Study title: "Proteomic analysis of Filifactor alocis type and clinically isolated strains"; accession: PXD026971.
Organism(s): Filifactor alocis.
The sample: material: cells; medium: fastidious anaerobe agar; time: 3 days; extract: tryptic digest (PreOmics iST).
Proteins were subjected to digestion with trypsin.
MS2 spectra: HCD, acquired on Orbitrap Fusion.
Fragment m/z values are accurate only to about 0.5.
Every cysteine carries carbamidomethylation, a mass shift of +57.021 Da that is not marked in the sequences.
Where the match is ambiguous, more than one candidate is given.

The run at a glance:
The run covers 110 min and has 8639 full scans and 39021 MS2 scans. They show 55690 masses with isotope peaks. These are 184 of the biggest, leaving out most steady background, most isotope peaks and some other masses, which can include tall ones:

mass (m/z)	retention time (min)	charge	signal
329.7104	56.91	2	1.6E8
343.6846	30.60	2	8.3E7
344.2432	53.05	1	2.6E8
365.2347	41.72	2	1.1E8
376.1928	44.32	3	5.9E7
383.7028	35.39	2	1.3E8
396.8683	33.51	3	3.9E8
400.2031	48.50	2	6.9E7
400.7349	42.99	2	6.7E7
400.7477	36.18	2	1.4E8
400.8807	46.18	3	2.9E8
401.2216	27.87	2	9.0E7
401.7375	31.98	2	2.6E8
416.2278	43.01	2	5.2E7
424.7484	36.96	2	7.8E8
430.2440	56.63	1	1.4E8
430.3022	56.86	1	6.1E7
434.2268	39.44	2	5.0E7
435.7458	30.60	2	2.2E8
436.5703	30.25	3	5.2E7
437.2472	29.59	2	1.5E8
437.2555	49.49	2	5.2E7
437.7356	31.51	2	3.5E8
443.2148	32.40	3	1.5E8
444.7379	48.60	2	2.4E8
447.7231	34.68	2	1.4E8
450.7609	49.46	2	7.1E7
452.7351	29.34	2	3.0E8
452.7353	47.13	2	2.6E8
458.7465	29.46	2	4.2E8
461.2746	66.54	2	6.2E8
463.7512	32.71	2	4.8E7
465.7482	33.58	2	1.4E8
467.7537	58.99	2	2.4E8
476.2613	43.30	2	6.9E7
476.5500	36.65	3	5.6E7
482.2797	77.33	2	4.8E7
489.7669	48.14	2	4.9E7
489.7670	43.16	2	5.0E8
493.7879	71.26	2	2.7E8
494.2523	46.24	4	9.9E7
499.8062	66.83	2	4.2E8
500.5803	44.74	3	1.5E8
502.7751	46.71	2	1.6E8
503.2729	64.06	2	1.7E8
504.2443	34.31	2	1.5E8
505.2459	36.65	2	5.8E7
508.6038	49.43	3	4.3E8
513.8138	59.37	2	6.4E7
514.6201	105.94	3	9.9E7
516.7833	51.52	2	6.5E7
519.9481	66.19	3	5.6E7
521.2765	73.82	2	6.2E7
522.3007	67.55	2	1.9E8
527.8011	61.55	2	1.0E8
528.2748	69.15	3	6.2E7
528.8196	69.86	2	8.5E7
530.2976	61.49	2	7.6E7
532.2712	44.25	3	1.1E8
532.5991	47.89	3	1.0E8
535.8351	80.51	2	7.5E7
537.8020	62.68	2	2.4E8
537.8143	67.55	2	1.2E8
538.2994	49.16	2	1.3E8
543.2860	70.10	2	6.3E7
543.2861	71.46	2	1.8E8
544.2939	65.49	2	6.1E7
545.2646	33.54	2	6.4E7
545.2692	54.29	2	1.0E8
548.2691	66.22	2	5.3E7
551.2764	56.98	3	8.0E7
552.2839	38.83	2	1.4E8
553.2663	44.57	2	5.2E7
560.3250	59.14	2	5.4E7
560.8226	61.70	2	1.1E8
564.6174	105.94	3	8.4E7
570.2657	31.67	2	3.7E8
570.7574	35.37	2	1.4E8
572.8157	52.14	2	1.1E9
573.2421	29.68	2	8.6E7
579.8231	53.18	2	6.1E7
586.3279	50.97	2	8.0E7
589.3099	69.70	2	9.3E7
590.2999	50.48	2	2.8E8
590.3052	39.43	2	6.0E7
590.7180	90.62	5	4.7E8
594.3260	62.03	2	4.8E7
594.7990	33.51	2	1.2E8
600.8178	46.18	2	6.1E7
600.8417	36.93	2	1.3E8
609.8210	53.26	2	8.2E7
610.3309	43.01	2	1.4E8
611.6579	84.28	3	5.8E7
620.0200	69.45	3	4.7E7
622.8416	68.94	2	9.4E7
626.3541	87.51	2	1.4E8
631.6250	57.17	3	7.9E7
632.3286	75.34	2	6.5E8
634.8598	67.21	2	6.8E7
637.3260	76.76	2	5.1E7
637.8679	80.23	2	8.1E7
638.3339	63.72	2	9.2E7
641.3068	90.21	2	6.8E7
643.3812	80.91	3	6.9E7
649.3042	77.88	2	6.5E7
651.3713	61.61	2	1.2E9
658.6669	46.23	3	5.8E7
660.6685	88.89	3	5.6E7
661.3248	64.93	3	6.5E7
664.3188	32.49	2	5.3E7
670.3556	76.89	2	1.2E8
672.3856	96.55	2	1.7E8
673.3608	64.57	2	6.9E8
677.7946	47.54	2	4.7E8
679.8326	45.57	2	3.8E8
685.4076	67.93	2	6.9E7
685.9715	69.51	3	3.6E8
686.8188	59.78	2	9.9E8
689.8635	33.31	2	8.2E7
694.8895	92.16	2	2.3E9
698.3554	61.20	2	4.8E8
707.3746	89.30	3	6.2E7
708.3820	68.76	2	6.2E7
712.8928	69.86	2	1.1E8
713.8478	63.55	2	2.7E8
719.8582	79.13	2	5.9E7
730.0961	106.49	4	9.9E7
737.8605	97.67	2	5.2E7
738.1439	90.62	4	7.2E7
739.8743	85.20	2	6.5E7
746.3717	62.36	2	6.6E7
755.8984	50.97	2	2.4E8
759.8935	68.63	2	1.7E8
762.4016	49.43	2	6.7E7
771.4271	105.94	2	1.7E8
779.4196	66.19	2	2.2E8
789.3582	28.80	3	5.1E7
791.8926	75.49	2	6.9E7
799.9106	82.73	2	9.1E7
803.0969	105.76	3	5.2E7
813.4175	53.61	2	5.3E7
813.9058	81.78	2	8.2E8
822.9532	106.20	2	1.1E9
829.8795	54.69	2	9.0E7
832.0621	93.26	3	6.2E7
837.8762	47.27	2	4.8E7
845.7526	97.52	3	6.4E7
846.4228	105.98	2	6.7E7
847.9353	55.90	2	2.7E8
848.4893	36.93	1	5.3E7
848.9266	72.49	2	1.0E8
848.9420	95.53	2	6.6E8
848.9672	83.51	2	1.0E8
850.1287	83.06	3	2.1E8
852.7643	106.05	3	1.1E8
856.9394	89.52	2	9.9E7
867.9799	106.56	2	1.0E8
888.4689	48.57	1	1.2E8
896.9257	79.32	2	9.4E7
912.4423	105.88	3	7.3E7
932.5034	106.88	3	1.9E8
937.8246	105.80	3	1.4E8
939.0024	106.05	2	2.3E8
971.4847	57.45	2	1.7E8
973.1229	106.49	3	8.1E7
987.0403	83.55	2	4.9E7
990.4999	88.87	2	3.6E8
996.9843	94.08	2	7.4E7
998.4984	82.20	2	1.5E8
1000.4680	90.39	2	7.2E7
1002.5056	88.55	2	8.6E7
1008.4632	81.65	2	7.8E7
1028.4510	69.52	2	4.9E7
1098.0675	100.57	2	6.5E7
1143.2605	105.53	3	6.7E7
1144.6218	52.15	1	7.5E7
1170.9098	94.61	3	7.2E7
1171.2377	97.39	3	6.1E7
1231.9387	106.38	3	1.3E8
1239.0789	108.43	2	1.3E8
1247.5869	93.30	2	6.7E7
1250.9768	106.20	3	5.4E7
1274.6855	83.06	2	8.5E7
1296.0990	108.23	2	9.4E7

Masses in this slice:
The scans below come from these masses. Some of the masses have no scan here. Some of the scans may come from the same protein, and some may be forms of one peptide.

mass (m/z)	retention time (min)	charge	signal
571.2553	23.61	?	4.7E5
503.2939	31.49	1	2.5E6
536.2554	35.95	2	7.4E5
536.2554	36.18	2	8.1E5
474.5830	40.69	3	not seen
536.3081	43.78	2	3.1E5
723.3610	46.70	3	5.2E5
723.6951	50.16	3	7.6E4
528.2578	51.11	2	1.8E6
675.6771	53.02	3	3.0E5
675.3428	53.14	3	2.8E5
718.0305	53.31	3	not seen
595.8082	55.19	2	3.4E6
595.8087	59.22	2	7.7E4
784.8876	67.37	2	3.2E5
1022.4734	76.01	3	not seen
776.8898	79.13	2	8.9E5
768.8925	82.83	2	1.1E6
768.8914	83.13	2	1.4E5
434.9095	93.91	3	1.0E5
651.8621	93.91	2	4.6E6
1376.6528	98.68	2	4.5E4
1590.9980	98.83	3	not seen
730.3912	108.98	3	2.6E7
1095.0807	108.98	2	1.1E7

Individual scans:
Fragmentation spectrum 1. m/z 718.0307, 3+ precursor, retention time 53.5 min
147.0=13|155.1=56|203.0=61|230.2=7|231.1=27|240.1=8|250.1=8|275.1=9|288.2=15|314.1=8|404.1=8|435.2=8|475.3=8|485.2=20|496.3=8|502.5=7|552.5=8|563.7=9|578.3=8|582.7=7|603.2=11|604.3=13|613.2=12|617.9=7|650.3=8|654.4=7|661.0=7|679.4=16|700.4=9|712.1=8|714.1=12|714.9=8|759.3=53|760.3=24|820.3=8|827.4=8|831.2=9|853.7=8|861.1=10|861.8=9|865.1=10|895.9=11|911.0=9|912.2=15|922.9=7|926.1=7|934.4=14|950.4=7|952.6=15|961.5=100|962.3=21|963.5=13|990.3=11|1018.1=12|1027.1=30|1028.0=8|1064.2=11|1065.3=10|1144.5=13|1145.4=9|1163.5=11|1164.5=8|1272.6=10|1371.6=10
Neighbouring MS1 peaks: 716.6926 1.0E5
Annotation: 147.0: y1+ +Q; 275.1: y2+ +K; 404.1: y3+ +E; 759.3: y6+ +PEE; 1144.5: y10+; 1272.6: y11+ +Q; 1371.6: y12+ +V; 861.8: y15++ +NVH; 911.0: y16++ +V; 961.5: y17++ +T; 1027.1: y18++ +M; 231.1: b2+ +VM; 582.7: b11++; 563.7: y10-H2O++; 952.6: y17-H2O++; 1018.1: y18-H2O++; 314.1: b3-H2O+; 203.0: a2+; 712.1: p-H2O+++; 760.3: y6+ isotope; 1145.4: y10+ isotope
Proposed peptides:
1) VMTVNVHVQGVTQPEEEKQ, 99%
From: Alkaline shock protein (HMPREF0389_00708, D6GPT5)

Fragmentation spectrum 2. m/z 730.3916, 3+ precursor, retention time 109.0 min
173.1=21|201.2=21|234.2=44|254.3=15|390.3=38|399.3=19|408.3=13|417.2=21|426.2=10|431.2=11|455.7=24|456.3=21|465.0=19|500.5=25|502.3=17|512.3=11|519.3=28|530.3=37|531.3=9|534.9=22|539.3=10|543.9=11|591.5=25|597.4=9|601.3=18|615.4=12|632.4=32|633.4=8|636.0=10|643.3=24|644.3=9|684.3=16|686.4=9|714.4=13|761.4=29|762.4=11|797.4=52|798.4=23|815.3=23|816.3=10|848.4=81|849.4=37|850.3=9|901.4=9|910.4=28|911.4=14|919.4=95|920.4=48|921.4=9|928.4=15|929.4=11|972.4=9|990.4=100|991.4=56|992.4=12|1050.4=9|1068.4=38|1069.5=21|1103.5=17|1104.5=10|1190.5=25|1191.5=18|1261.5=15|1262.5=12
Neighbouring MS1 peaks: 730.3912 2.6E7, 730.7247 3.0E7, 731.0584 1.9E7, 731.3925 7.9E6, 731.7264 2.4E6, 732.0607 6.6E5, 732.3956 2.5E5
Annotation: 234.2: y2+ +SK; 390.3: y4+ +GV; 519.3: y5+ +E; 632.4: y6+ +I; 761.4: y7+ +E; 848.4: y8+ +S; 919.4: y9+ +A; 990.4: y10+ +A; 1103.5: y11+ +L; 1190.5: y12+ +S; 201.2: b2+ +IS; 431.2: b4+ +DD; 530.3: b5+ +V; 643.3: b6+ +I; 714.4: b7+ +A; 815.3: b8+ +T; 928.4: b9+ +I; 636.0: b13++; 512.3: b5-H2O+; 797.4: b8-H2O+; 534.9: b11-H2O++; 591.5: b12-H2O++; 173.1: a2+; 686.4: a7+; 502.3: y5-NH3+ or a5+; 615.4: y6-NH3+ or a6+; 531.3: b5+ isotope; 633.4: y6+ isotope; 644.3: b6+ isotope; 762.4: y7+ isotope; 798.4: b8-H2O+ isotope; 816.3: b8+ isotope; 849.4: y8+ isotope; 920.4: y9+ isotope; 929.4: b9+ isotope; 991.4: y10+ isotope; 1104.5: y11+ isotope; 1191.5: y12+ isotope
Proposed peptides:
1) ISDDVIATIASLAASEIEGVSK, 99%
From: Alkaline shock protein (HMPREF0389_00708, D6GPT5)

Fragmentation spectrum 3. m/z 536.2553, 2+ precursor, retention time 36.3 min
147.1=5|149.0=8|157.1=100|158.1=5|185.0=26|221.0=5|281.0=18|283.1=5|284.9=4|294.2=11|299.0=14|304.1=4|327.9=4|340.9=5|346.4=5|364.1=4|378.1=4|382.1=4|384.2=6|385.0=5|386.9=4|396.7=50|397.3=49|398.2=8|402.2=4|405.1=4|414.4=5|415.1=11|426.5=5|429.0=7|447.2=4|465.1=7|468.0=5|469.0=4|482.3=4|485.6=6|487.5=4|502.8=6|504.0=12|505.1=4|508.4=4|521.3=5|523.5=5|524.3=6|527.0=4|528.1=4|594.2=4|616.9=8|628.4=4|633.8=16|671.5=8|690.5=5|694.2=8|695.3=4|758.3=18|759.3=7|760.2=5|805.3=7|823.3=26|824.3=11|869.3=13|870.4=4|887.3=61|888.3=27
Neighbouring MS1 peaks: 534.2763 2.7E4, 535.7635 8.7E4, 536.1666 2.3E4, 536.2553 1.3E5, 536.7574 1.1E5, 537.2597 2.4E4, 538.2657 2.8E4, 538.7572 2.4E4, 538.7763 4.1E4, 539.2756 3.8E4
Annotation: 147.1: y1+ +K; 294.2: y2+ +F; 524.3: y4+ +TE; 758.3: y6+ +SM(ox); 887.3: y7+ +E; 185.0: b2+ +AI; 869.3: y7-H2O+; 157.1: a2+; 759.3: y6+ isotope; 870.4: y7-H2O+ isotope; 888.3: y7+ isotope
Proposed peptides:
1) AIESM(ox)TEFK, 99%
From: Alkaline shock protein (HMPREF0389_00708, D6GPT5)

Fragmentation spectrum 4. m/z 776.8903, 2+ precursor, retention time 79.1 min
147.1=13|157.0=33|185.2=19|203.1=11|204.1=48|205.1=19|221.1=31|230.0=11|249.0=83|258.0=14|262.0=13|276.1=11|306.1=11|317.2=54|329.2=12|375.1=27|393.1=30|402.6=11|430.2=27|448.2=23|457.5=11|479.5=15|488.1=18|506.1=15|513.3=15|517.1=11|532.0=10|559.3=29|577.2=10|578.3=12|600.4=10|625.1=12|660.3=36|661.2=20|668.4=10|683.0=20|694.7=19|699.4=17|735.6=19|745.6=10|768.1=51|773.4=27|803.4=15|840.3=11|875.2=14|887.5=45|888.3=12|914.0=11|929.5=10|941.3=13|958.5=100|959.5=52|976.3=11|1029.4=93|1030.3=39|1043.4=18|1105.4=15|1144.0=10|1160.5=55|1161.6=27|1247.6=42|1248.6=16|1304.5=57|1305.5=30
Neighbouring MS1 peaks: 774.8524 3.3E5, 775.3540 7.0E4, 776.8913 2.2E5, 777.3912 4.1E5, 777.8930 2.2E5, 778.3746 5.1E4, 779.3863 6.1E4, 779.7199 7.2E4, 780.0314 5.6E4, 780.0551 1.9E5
Annotation: 147.1: y1+ +K; 204.1: y2+ +G; 317.2: y3+ +L; 430.2: y4+ +I; 559.3: y5+ +E; 660.3: y6+ +T; 773.4: y7+ +L; 887.5: y8+ +N; 958.5: y9+ +A; 1029.4: y10+ +A; 1160.5: y11+ +M; 1247.6: y12+ +S; 1304.5: y13+ +G; 249.0: b2+ +M(ox)T; 306.1: b3+ +G; 393.1: b4+ +S; 375.1: b4-H2O+; 506.1: b5-H2O+; 577.2: b6-H2O+; 875.2: b9-H2O+; 976.3: b10-H2O+; 1105.4: b11-H2O+; 221.1: a2+; 768.1: p-H2O++; 661.2: y6+ isotope; 888.3: y8+ isotope; 959.5: y9+ isotope; 1030.3: y10+ isotope; 1161.6: y11+ isotope; 1248.6: y12+ isotope; 1305.5: y13+ isotope
Proposed peptides:
1) M(ox)TGSMAANLTEILGK, 99%
From: Alkaline shock protein (HMPREF0389_00708, D6GPT5)

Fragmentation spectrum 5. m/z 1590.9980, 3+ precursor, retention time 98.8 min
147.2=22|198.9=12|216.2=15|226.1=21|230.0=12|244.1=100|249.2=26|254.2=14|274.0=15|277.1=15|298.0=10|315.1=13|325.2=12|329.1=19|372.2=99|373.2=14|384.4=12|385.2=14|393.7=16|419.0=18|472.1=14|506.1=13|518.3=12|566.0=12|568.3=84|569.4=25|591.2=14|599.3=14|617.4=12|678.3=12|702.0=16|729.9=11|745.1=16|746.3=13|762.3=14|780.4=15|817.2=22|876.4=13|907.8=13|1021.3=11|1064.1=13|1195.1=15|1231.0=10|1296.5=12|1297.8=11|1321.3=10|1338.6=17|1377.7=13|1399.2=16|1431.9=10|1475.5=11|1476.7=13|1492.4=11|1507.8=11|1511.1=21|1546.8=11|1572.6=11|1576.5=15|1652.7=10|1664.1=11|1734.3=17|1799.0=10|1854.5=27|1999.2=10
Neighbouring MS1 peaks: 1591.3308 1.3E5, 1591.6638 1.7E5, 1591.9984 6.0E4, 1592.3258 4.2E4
Annotation: nothing assigned
Proposed peptides: no confident match

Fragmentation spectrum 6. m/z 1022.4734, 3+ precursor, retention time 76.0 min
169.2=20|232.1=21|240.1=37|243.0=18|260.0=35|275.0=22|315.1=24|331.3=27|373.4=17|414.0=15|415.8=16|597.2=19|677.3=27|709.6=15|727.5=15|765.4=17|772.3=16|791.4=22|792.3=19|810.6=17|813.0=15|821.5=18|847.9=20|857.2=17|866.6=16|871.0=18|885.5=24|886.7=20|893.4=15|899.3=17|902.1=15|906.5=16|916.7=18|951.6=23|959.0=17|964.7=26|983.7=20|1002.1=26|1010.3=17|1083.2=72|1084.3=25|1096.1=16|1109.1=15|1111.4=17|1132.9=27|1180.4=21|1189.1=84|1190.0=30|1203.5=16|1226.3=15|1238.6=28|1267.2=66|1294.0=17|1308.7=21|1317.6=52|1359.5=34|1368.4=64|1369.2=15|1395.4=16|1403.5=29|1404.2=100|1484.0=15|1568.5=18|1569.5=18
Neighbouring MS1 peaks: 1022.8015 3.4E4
Annotation: nothing assigned
Proposed peptides: not identified

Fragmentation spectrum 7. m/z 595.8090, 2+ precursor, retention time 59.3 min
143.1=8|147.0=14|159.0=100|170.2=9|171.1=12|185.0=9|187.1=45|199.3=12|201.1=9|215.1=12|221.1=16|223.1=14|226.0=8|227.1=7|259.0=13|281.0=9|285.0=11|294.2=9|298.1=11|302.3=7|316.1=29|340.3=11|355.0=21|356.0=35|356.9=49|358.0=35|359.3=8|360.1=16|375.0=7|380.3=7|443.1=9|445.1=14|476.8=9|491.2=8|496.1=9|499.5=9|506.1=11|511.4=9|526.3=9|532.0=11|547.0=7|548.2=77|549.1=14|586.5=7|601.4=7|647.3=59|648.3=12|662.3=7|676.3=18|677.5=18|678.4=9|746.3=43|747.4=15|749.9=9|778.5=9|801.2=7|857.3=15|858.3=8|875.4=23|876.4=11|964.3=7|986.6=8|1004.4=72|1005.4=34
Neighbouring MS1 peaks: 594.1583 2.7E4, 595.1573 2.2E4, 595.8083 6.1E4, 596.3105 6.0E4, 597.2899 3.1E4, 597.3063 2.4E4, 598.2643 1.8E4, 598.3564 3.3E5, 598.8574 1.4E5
Annotation: 147.0: y1+ +K; 360.1: y4+ +GGV; 491.2: y5+ +M; 548.2: y6+ +G; 647.3: y7+ +V; 746.3: y8+ +V; 875.4: y9+ +E; 1004.4: y10+ +E; 187.1: b2+ +SV; 316.1: b3+ +E; 445.1: b4+ +E; 298.1: b3-H2O+; 526.3: b5-H2O+; 159.0: a2+; 549.1: y6+ isotope; 648.3: y7+ isotope; 747.4: y8+ isotope; 876.4: y9+ isotope; 1005.4: y10+ isotope
Proposed peptides:
1) SVEEVVGMGGVK, 99%
From: Alkaline shock protein (HMPREF0389_00708, D6GPT5)

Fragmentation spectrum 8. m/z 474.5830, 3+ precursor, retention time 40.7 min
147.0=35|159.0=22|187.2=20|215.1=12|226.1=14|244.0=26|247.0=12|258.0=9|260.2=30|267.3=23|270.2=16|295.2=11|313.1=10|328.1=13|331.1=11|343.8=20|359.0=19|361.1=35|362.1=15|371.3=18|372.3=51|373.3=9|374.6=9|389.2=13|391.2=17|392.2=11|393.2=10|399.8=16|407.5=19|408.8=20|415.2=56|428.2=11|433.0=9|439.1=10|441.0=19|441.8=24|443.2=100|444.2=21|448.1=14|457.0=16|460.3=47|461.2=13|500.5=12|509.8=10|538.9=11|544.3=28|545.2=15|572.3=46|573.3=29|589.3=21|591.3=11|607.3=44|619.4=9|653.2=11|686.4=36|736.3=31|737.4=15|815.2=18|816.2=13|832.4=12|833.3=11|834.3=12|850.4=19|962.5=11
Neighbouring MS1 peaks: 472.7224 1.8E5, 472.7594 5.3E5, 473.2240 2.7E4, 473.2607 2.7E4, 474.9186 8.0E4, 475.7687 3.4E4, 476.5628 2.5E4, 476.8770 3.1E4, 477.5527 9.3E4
Annotation: 147.0: y1+ +K; 260.2: y2+ +I; 361.1: y3+ +T; 460.3: y4+ +V; 607.3: y5+ +F; 736.3: y6+ +E; 850.4: y7+ +N; 258.0: b2+ +RT; 372.3: b3+ +N; 443.2: b4+ +A; 572.3: b5+ +E; 686.4: b6+ +N; 343.8: b6++; 815.2: b7+ +E; 962.5: b8+ +F; 589.3: y5-H2O+; 373.3: b3+ isotope; 444.2: b4+ isotope; 461.2: y4+ isotope; 737.4: y6+ isotope
Proposed peptides:
1) RTNAENEFVTIK, 98%
From: Keratin, type II cytoskeletal 1 (KRT1, P04264, Homo sapiens) (or a close relative), a common contaminant

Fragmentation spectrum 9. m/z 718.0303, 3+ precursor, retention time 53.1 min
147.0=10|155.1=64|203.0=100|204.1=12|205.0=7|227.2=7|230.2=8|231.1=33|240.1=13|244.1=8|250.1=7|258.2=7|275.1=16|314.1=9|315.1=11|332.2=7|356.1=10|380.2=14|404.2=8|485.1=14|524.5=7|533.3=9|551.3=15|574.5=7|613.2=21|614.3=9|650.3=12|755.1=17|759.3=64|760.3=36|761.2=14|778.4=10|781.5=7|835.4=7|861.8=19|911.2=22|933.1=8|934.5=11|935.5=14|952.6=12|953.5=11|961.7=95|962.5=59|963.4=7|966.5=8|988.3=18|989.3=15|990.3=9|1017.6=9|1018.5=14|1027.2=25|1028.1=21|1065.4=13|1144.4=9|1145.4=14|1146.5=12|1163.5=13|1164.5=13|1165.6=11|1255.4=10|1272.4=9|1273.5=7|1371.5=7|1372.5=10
The same precursor as scan 1 and at about the same time. The peaks in common include that scan's y6+, y10+, y11+, y12+, y15++, y16++, y17++ and y18++.
Annotation: 147.0: y1+ +Q; 275.1: y2+ +K; 404.2: y3+ +E; 759.3: y6+ +PEE; 380.2: y6++; 988.3: y8+ +TQ; 1144.4: y10+ +GV; 1272.4: y11+ +Q; 1371.5: y12+ +V; 755.1: y13++ +H; 861.8: y15++ +NV; 911.2: y16++ +V; 961.7: y17++ +T; 1027.2: y18++ +M; 231.1: b2+ +VM; 332.2: b3+ +T; 1065.4: b10+; 1164.5: b11+ +V; 952.6: y17-H2O++; 314.1: b3-H2O+; 203.0: a2+; 533.3: b10++ or y4+; 760.3: y6+ isotope; 1165.6: b11+ isotope; 1273.5: y11+ isotope
Proposed peptides:
1) VMTVNVHVQGVTQPEEEKQ, 99%
From: Alkaline shock protein (HMPREF0389_00708, D6GPT5)

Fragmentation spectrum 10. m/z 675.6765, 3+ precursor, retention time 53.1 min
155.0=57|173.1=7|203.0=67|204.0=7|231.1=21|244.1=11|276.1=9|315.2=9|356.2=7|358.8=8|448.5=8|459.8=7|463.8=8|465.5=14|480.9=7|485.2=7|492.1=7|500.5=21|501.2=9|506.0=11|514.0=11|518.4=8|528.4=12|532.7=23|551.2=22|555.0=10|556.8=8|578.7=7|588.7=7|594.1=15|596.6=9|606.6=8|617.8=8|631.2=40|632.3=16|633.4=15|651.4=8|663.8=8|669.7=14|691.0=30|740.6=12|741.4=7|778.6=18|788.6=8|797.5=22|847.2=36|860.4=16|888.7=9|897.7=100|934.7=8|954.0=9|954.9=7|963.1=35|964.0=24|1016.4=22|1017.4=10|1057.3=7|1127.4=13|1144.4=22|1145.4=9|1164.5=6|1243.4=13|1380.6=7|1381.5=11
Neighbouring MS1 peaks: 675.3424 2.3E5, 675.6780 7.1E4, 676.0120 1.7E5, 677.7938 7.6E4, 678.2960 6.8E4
Annotation: 276.1: y2+ +EK; 631.2: y5+ +PEE; 860.4: y7+ +TQ; 1016.4: y9+ +GV; 1144.4: y10+ +Q; 1243.4: y11+ +V; 1380.6: y12+ +H; 691.0: y12++; 740.6: y13++ +V; 797.5: y14++ +N; 847.2: y15++ +V; 897.7: y16++ +T; 963.1: y17++ +M; 231.1: b2+ +VM; 1164.5: b11+; 1127.4: y10-NH3+; 954.0: y17-H2O++; 203.0: a2+; 669.7: p-H2O+++; 632.3: y5+ isotope; 1017.4: y9+ isotope; 1145.4: y10+ isotope
Proposed peptides:
1) VMTVNVHVQGVTQPEEEK isolated at M+1, 99%
From: Alkaline shock protein (HMPREF0389_00708, D6GPT5)

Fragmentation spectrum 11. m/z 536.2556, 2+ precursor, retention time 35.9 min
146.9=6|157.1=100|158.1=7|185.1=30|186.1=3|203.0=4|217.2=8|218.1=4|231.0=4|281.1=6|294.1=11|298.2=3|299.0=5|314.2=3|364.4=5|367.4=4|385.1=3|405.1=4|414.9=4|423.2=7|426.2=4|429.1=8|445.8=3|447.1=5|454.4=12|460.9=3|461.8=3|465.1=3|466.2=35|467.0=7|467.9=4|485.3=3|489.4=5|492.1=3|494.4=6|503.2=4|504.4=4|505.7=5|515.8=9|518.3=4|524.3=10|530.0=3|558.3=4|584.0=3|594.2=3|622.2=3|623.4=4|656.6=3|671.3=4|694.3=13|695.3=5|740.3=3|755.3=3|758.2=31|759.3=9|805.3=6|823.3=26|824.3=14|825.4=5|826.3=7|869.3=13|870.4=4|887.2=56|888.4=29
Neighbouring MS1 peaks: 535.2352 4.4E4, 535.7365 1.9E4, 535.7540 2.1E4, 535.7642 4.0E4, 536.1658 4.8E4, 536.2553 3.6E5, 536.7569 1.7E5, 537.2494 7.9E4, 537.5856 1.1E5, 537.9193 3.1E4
Same precursor as scan 3 and at about the same time. Shared peaks include scan 3's b2+, y2+, y4+, y6+ and y7+.
Annotation: 294.1: y2+ +FK; 423.2: y3+ +E; 524.3: y4+ +T; 671.3: y5+ +M(ox); 758.2: y6+ +S; 887.2: y7+ +E; 185.1: b2+ +AI; 314.2: b3+ +E; 405.1: y3-H2O+; 740.3: y6-H2O+; 869.3: y7-H2O+; 157.1: a2+; 759.3: y6+ isotope; 888.4: y7+ isotope
Proposed peptides:
1) AIESM(ox)TEFK, 99%
From: Alkaline shock protein (HMPREF0389_00708, D6GPT5)

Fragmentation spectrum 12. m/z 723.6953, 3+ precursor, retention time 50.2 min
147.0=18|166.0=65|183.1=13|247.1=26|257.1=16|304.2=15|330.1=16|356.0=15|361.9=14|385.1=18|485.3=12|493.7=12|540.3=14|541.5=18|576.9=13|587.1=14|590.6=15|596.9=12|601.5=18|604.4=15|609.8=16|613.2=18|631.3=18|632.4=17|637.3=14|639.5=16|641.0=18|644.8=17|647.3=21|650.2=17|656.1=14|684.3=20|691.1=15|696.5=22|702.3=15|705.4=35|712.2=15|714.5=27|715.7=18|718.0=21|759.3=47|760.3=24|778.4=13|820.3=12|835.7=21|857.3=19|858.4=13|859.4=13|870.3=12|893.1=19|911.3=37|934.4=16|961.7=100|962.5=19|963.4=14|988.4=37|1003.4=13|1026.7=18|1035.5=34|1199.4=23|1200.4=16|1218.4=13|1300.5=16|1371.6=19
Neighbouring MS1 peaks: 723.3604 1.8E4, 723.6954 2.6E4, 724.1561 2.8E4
Annotation: 147.0: y1+ +Q; 759.3: y6+; 988.4: y8+ +TQ; 1371.6: y12+; 911.3: y16++; 961.7: y17++ +T; 1035.5: y18++ +M(ox); 247.1: b2+ +VM(ox); 541.5: b10++; 705.4: b13++ +VTQ; 870.3: y7-NH3+; 760.3: y6+ isotope
Proposed peptides:
1) VM(ox)TVNVHVQGVTQPEEEKQ isolated at M+1, 99%
From: Alkaline shock protein (HMPREF0389_00708, D6GPT5)

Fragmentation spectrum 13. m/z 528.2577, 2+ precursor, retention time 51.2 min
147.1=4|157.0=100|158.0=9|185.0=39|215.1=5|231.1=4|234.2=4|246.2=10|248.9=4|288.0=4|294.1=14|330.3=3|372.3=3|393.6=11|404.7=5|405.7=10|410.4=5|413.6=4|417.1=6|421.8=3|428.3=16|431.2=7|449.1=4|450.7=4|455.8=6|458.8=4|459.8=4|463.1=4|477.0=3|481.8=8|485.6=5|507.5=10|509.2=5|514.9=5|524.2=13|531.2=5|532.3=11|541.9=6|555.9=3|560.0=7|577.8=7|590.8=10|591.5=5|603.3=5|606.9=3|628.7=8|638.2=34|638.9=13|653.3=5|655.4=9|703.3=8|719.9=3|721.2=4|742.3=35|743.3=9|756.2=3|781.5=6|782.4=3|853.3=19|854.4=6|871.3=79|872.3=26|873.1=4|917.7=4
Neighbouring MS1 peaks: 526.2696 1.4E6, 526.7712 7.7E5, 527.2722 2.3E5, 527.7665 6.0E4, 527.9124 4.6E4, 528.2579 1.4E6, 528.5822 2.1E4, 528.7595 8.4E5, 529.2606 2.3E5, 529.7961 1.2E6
Relative to scan 3, this peptide measures about 16.00 Da lighter. Recurring here: that scan's b2+, y1+, y2+ and y4+. Moved by the same mass: scan 3's y6+ to 742.3, y7+ to 871.3.
Annotation: 147.1: y1+ +K; 294.1: y2+ +F; 524.2: y4+ +TE; 655.4: y5+ +M; 742.3: y6+ +S; 871.3: y7+ +E; 185.0: b2+ +AI; 532.3: b5+ +ESM; 853.3: y7-H2O+; 157.0: a2+; 743.3: y6+ isotope; 872.3: y7+ isotope
Proposed peptides:
1) AIESMTEFK, 99%
From: Alkaline shock protein (HMPREF0389_00708, D6GPT5)

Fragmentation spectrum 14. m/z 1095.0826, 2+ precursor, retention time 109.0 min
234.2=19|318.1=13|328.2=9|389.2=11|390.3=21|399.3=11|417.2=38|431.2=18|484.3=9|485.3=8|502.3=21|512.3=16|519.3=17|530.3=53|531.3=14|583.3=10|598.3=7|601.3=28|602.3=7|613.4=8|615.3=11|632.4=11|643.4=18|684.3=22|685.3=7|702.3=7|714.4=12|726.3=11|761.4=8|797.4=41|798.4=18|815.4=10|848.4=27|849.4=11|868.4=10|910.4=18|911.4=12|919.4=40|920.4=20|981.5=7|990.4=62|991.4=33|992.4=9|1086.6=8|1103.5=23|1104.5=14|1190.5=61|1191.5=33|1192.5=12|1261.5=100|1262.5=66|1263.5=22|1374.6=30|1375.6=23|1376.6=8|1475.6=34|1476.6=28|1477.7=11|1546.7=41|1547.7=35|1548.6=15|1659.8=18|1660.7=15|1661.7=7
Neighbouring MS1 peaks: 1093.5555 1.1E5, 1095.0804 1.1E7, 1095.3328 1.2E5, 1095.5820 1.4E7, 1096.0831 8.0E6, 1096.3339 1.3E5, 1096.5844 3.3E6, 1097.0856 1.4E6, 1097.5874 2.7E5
The same neutral mass as scan 2, in a different charge state and at about the same time. Shared peaks include scan 2's y5+, y6+, y7+, y8+, y9+, y10+, y11+ and y12+.
Annotation: 234.2: y2+ +SK; 390.3: y4+ +GV; 519.3: y5+ +E; 632.4: y6+ +I; 761.4: y7+ +E; 848.4: y8+ +S; 919.4: y9+ +A; 990.4: y10+ +A; 1103.5: y11+ +L; 1190.5: y12+ +S; 1261.5: y13+ +A; 1374.6: y14+ +I; 1475.6: y15+ +T; 1546.7: y16+ +A; 1659.8: y17+ +I; 431.2: b4+; 530.3: b5+ +V; 643.4: b6+ +I; 714.4: b7+ +A; 815.4: b8+ +T; 512.3: b5-H2O+; 797.4: b8-H2O+; 910.4: b9-H2O+; 981.5: b10-H2O+; 502.3: a5+ or y5-NH3+; 615.3: a6+ or y6-NH3+; 531.3: b5+ isotope; 798.4: b8-H2O+ isotope; 849.4: y8+ isotope; 911.4: b9-H2O+ isotope; 920.4: y9+ isotope; 991.4: y10+ isotope; 1104.5: y11+ isotope; 1191.5: y12+ isotope; 1262.5: y13+ isotope; 1375.6: y14+ isotope; 1476.6: y15+ isotope; 1547.7: y16+ isotope; 1660.7: y17+ isotope
Proposed peptides:
1) ISDDVIATIASLAASEIEGVSK, 99%
From: Alkaline shock protein (HMPREF0389_00708, D6GPT5)

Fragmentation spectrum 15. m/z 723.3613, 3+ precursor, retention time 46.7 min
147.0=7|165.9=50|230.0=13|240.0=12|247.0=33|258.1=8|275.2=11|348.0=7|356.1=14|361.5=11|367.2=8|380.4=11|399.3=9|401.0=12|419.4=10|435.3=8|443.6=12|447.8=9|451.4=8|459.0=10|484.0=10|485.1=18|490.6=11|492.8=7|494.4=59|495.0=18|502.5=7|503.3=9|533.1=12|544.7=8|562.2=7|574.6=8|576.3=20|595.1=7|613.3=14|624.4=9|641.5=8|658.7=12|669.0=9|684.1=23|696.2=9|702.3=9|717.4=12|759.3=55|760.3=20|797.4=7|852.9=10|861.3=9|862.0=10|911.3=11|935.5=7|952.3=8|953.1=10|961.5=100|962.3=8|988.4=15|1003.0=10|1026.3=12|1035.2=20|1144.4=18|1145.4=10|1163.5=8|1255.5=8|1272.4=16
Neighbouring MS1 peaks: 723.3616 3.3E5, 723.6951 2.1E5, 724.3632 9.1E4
Compared with scan 1, the neutral mass is about 15.99 Da heavier. The peaks in common include that scan's y1+, y2+, y6+, y10+, y11+, y16++ and y17++. Moved by the same mass, divided by the ion's charge: that scan's b2+ to 247.0, y18++ to 1035.2.
Annotation: 147.0: y1+ +Q; 275.2: y2+ +K; 533.1: y4+ +EE; 759.3: y6+ +PE; 988.4: y8+ +TQ; 544.7: y9++ +V; 1144.4: y10+ +G; 1272.4: y11+ +Q; 861.3: y15++; 574.6: y15+++; 911.3: y16++ +V; 961.5: y17++ +T; 1035.2: y18++ +M(ox); 247.0: b2+ +VM(ox); 348.0: b3+ +T; 797.4: b7+; 399.3: b7++; 1255.5: y11-NH3+; 696.2: b13-H2O++; 641.5: b12++ or y17+++; 717.4: p-H2O+++; 760.3: y6+ isotope; 1145.4: y10+ isotope
Proposed peptides:
1) VM(ox)TVNVHVQGVTQPEEEKQ, 99%
From: Alkaline shock protein (HMPREF0389_00708, D6GPT5)

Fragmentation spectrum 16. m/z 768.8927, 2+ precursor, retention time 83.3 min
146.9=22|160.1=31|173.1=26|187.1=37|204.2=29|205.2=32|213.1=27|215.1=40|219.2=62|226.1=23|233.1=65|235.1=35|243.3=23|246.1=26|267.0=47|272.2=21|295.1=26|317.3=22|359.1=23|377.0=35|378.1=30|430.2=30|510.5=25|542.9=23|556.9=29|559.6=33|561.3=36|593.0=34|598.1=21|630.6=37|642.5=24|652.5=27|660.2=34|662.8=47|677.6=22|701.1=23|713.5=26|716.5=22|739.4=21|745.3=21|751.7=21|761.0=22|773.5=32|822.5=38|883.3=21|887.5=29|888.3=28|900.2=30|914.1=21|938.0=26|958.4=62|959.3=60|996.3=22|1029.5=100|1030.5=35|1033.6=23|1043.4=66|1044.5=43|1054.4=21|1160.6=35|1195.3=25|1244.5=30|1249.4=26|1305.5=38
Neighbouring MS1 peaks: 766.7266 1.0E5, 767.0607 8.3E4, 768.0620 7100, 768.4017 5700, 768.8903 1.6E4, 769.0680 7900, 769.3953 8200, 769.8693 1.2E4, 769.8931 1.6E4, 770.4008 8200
Relative to scan 4, this peptide measures about 16.00 Da lighter. Recurring here: scan 4's y4+, y5+, y6+, y7+, y8+, y9+, y10+ and y11+. Shifted by that mass: scan 4's b2+ to 233.1, b4+ to 377.0.
Annotation: 146.9: y1+ +K; 204.2: y2+ +G; 317.3: y3+ +L; 430.2: y4+ +I; 559.6: y5+ +E; 660.2: y6+ +T; 773.5: y7+ +L; 887.5: y8+ +N; 958.4: y9+ +A; 1029.5: y10+ +A; 1160.6: y11+ +M; 233.1: b2+ +MT; 377.0: b4+ +GS; 215.1: b2-H2O+; 272.2: b3-H2O+; 359.1: b4-H2O+; 561.3: b6-H2O+; 205.2: a2+; 1030.5: y10+ isotope
Proposed peptides:
1) MTGSMAANLTEILGK, 99%
From: Alkaline shock protein (HMPREF0389_00708, D6GPT5)

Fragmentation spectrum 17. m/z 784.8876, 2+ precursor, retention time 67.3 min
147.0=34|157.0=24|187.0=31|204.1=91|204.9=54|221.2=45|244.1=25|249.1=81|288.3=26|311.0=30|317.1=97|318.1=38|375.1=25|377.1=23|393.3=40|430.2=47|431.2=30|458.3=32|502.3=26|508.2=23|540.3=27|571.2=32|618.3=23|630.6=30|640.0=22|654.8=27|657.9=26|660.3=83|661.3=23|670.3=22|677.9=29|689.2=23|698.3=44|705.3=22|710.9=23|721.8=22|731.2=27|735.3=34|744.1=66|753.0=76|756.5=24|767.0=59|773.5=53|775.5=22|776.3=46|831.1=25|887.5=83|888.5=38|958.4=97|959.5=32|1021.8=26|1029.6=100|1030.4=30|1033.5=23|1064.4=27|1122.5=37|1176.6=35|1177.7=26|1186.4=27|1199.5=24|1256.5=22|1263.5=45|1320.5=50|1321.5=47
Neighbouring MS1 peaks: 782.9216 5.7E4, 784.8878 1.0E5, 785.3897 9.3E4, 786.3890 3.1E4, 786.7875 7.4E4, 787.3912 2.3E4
Compared with scan 4, the neutral mass is about 15.99 Da heavier. Recurring here: that scan's y2+, y3+, y4+, y6+, y7+, y8+, y9+ and y10+. Shifted by that mass: that scan's y11+ to 1176.6, y12+ to 1263.5, y13+ to 1320.5.
Annotation: 147.0: y1+ +K; 204.1: y2+ +G; 317.1: y3+ +L; 430.2: y4+ +I; 660.3: y6+ +TE; 773.5: y7+ +L; 887.5: y8+ +N; 958.4: y9+ +A; 1029.6: y10+ +A; 1176.6: y11+ +M(ox); 1263.5: y12+ +S; 1320.5: y13+ +G; 249.1: b2+ +M(ox)T; 540.3: b5+ +GSM(ox); 756.5: y7-NH3+; 375.1: b4-H2O+; 661.3: y6+ isotope; 888.5: y8+ isotope; 959.5: y9+ isotope; 1030.4: y10+ isotope; 1177.7: y11+ isotope; 1321.5: y13+ isotope
Proposed peptides:
1) M(ox)TGSM(ox)AANLTEILGK, 99%
From: Alkaline shock protein (HMPREF0389_00708, D6GPT5)

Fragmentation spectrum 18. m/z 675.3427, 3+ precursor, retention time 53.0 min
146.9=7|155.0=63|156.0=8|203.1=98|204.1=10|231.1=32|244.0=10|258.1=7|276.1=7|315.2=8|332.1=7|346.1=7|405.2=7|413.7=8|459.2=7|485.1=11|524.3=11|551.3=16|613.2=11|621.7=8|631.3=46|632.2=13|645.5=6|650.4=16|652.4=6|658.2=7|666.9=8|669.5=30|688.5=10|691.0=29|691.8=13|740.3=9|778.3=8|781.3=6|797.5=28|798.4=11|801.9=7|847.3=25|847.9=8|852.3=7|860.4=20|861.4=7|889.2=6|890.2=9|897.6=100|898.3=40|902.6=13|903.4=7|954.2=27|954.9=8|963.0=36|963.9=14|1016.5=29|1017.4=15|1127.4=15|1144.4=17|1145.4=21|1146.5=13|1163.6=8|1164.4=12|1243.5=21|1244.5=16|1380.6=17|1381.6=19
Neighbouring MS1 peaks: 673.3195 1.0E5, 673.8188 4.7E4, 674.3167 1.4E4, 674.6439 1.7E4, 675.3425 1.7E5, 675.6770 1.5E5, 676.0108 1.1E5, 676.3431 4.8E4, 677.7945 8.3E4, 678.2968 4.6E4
Relative to scan 9, this peptide measures about 128.06 Da lighter. Shared peaks include that scan's b2+ and b3+. Moved by the same mass: scan 9's y3+ to 276.1 (y2+ here), y6+ to 631.3 (y5+ here), y8+ to 860.4 (y7+ here), y10+ to 1016.5 (y9+ here), y11+ to 1144.4 (y10+ here).
Annotation: 276.1: y2+ +EK; 405.2: y3+ +E; 631.3: y5+ +PE; 860.4: y7+ +TQ; 1016.5: y9+ +GV; 1144.4: y10+ +Q; 1243.5: y11+ +V; 1380.6: y12+ +H; 691.0: y12++; 740.3: y13++ +V; 797.5: y14++ +N; 847.3: y15++ +V; 897.6: y16++ +T; 963.0: y17++ +M; 231.1: b2+ +VM; 332.1: b3+ +T; 781.3: b7+; 258.1: y2-H2O+; 613.2: y5-H2O+; 954.2: y17-H2O++; 524.3: b10-H2O++; 688.5: b13-H2O++; 203.1: a2+; 669.5: p-H2O+++; 632.2: y5+ isotope; 861.4: y7+ isotope; 1017.4: y9+ isotope; 1244.5: y11+ isotope
Proposed peptides:
1) VMTVNVHVQGVTQPEEEK, 99%
From: Alkaline shock protein (HMPREF0389_00708, D6GPT5)

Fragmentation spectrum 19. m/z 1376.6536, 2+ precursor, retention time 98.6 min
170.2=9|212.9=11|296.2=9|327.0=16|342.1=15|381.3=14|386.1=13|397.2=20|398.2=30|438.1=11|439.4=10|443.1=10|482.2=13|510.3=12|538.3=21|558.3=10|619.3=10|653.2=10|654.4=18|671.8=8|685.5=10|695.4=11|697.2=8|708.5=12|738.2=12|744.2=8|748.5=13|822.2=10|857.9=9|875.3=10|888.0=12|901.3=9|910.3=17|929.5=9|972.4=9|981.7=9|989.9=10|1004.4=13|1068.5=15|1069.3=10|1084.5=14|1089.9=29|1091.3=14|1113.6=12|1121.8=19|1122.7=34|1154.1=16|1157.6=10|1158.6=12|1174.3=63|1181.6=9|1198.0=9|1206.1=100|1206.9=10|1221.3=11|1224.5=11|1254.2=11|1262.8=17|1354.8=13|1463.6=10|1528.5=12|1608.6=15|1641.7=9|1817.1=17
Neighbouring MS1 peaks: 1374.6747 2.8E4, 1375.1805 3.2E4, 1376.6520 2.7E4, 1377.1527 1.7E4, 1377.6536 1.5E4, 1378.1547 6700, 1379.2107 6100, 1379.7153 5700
Annotation: nothing assigned
Proposed peptides: no confident match

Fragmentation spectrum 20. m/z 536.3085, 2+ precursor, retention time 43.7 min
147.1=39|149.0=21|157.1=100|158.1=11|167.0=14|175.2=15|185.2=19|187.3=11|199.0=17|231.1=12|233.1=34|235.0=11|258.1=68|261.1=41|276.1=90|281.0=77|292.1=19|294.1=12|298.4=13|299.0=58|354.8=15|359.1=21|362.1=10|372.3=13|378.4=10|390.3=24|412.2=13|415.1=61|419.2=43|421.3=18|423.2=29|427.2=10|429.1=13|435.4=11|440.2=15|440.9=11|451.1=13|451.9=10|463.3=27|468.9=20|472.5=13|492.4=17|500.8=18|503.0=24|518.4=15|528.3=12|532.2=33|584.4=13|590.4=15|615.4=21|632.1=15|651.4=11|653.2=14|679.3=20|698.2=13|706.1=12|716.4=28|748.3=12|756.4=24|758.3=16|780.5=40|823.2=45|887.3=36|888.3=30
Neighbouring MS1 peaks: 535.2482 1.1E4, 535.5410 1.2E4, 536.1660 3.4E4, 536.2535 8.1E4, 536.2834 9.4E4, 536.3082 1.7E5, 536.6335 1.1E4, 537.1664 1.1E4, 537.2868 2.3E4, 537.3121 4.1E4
Annotation: nothing assigned
Proposed peptides: no confident match

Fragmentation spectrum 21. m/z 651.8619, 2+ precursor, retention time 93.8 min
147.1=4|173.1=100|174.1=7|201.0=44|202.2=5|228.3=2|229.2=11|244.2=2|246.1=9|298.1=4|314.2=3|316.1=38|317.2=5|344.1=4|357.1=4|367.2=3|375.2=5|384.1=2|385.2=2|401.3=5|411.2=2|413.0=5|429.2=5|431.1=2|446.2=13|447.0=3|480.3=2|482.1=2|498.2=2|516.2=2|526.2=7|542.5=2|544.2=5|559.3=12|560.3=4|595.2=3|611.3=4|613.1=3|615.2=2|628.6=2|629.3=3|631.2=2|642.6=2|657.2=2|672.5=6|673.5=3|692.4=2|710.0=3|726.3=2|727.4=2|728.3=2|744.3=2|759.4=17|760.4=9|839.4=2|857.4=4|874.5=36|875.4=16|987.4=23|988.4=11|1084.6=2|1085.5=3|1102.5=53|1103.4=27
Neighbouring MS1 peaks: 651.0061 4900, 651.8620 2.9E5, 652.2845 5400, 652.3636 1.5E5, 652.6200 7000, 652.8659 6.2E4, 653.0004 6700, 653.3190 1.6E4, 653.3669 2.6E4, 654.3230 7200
Annotation: 147.1: y1+ +K; 246.1: y2+ +V; 375.2: y3+ +E; 446.2: y4+ +A; 559.3: y5+ +I; 672.5: y6+ +I; 759.4: y7+ +S; 874.5: y8+ +D; 987.4: y9+ +L; 1102.5: y10+ +D; 201.0: b2+ +SL; 316.1: b3+ +D; 544.2: b5+ +LD; 631.2: b6+ +S; 744.3: b7+ +I; 229.2: y2-NH3+; 357.1: y3-H2O+; 1084.6: y10-H2O+; 1085.5: y10-NH3+; 298.1: b3-H2O+; 411.2: b4-H2O+; 526.2: b5-H2O+; 726.3: b7-H2O+; 839.4: b8-H2O+; 173.1: a2+; 401.3: a4+; 516.2: a5+; 447.0: y4+ isotope; 560.3: y5+ isotope; 673.5: y6+ isotope; 760.4: y7+ isotope; 875.4: y8+ isotope; 988.4: y9+ isotope; 1103.4: y10+ isotope
Proposed peptides:
1) SLDLDSIIAEVK, 99%
From: Keratin, type II cytoskeletal 1 (KRT1, P04264, Homo sapiens) (or a close relative), a common contaminant

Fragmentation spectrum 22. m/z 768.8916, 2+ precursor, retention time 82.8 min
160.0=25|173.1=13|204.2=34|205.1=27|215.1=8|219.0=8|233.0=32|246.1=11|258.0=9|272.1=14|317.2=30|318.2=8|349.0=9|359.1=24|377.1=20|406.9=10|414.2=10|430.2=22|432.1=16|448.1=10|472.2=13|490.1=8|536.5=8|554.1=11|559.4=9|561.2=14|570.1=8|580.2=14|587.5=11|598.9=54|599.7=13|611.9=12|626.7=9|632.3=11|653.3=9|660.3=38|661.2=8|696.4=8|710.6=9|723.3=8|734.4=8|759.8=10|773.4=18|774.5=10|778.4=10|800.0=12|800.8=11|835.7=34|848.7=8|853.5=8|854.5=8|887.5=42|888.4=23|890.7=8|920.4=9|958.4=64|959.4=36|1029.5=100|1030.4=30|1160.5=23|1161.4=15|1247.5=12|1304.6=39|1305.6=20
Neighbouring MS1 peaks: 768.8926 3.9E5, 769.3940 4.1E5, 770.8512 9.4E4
The same precursor as scan 16. Shared peaks include scan 16's y4+, y5+, y6+, y7+, y8+, y9+, y10+ and y11+.
Annotation: 204.2: y2+ +GK; 317.2: y3+ +L; 430.2: y4+ +I; 559.4: y5+ +E; 660.3: y6+ +T; 773.4: y7+ +L; 887.5: y8+ +N; 958.4: y9+ +A; 1029.5: y10+ +A; 1160.5: y11+ +M; 1247.5: y12+ +S; 1304.6: y13+ +G; 233.0: b2+ +MT; 377.1: b4+ +GS; 272.1: b3-H2O+; 359.1: b4-H2O+; 490.1: b5-H2O+; 561.2: b6-H2O+; 349.0: a4+; 759.8: p-H2O++; 661.2: y6+ isotope; 774.5: y7+ isotope; 888.4: y8+ isotope; 959.4: y9+ isotope; 1030.4: y10+ isotope; 1161.4: y11+ isotope; 1305.6: y13+ isotope
Proposed peptides:
1) MTGSMAANLTEILGK, 99%
From: Alkaline shock protein (HMPREF0389_00708, D6GPT5)

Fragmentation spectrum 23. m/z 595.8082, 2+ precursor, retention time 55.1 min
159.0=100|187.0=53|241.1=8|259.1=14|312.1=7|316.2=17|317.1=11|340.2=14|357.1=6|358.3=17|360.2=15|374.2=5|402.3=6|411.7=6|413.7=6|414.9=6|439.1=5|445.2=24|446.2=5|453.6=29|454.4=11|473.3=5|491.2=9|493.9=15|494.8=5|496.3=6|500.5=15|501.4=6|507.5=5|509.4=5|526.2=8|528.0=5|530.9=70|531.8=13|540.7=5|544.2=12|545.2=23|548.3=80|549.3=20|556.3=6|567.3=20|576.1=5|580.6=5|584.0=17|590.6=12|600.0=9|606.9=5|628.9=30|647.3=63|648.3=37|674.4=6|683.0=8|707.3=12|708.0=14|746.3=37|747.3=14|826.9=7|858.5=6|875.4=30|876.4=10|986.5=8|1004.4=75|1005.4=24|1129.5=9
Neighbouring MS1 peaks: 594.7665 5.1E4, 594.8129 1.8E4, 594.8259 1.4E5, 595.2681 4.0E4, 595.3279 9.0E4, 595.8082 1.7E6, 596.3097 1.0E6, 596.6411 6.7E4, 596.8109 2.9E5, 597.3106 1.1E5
The same precursor as scan 7, but 4 min earlier. The peaks in common include scan 7's b4+, y4+, y5+, y6+, y7+, y8+, y9+ and y10+.
Annotation: 360.2: y4+; 491.2: y5+ +M; 548.3: y6+ +G; 647.3: y7+ +V; 746.3: y8+ +V; 875.4: y9+ +E; 1004.4: y10+ +E; 187.0: b2+ +SV; 316.2: b3+ +E; 445.2: b4+ +E; 544.2: b5+ +V; 858.5: y9-NH3+; 986.5: y10-H2O+; 493.9: y10-H2O++; 526.2: b5-H2O+; 159.0: a2+; 446.2: b4+ isotope; 549.3: y6+ isotope; 747.3: y8+ isotope; 876.4: y9+ isotope; 1005.4: y10+ isotope
Proposed peptides:
1) SVEEVVGMGGVK, 99%
From: Alkaline shock protein (HMPREF0389_00708, D6GPT5)

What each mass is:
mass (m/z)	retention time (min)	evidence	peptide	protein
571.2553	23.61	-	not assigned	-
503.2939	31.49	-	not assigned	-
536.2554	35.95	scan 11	AIESM(ox)TEFK	Alkaline shock protein (D6GPT5)
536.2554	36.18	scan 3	AIESM(ox)TEFK	Alkaline shock protein (D6GPT5)
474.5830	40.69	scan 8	RTNAENEFVTIK	KRT1 of Homo sapiens (or a close relative), a contaminant
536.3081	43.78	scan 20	not assigned	-
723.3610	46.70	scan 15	VM(ox)TVNVHVQGVTQPEEEKQ	Alkaline shock protein (D6GPT5)
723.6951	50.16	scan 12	VM(ox)TVNVHVQGVTQPEEEKQ isolated at M+1	Alkaline shock protein (D6GPT5)
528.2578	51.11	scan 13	AIESMTEFK	Alkaline shock protein (D6GPT5)
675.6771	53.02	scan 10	VMTVNVHVQGVTQPEEEK isolated at M+1	Alkaline shock protein (D6GPT5)
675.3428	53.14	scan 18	VMTVNVHVQGVTQPEEEK	Alkaline shock protein (D6GPT5)
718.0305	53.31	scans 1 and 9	VMTVNVHVQGVTQPEEEKQ	Alkaline shock protein (D6GPT5)
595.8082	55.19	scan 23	SVEEVVGMGGVK	Alkaline shock protein (D6GPT5)
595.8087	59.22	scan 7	SVEEVVGMGGVK	Alkaline shock protein (D6GPT5)
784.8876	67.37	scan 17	M(ox)TGSM(ox)AANLTEILGK	Alkaline shock protein (D6GPT5)
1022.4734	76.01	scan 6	not assigned	-
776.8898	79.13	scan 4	M(ox)TGSMAANLTEILGK	Alkaline shock protein (D6GPT5)
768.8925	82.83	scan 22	MTGSMAANLTEILGK	Alkaline shock protein (D6GPT5)
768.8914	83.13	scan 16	MTGSMAANLTEILGK	Alkaline shock protein (D6GPT5)
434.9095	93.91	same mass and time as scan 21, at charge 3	SLDLDSIIAEVK	KRT1 of Homo sapiens (or a close relative), a contaminant
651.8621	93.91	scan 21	SLDLDSIIAEVK	KRT1 of Homo sapiens (or a close relative), a contaminant
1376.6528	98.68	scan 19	not assigned	-
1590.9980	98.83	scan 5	not assigned	-
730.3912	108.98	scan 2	ISDDVIATIASLAASEIEGVSK	Alkaline shock protein (D6GPT5)
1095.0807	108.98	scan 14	ISDDVIATIASLAASEIEGVSK	Alkaline shock protein (D6GPT5)

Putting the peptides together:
- Scans 1, 2, 3, 4, 7, 9, 10, 11, 12, 13, 14, 15, 16, 17, 18, 22 and 23: 6 peptides of Alkaline shock protein (HMPREF0389_00708, D6GPT5). These scans cover residues 10-58 and 102-129 of its 129 residues.
- Scans 8 and 21: 2 peptides of Keratin, type II cytoskeletal 1 (KRT1, P04264, Homo sapiens), a common contaminant. These scans cover residues 277-288 and 344-355 of its 644 residues.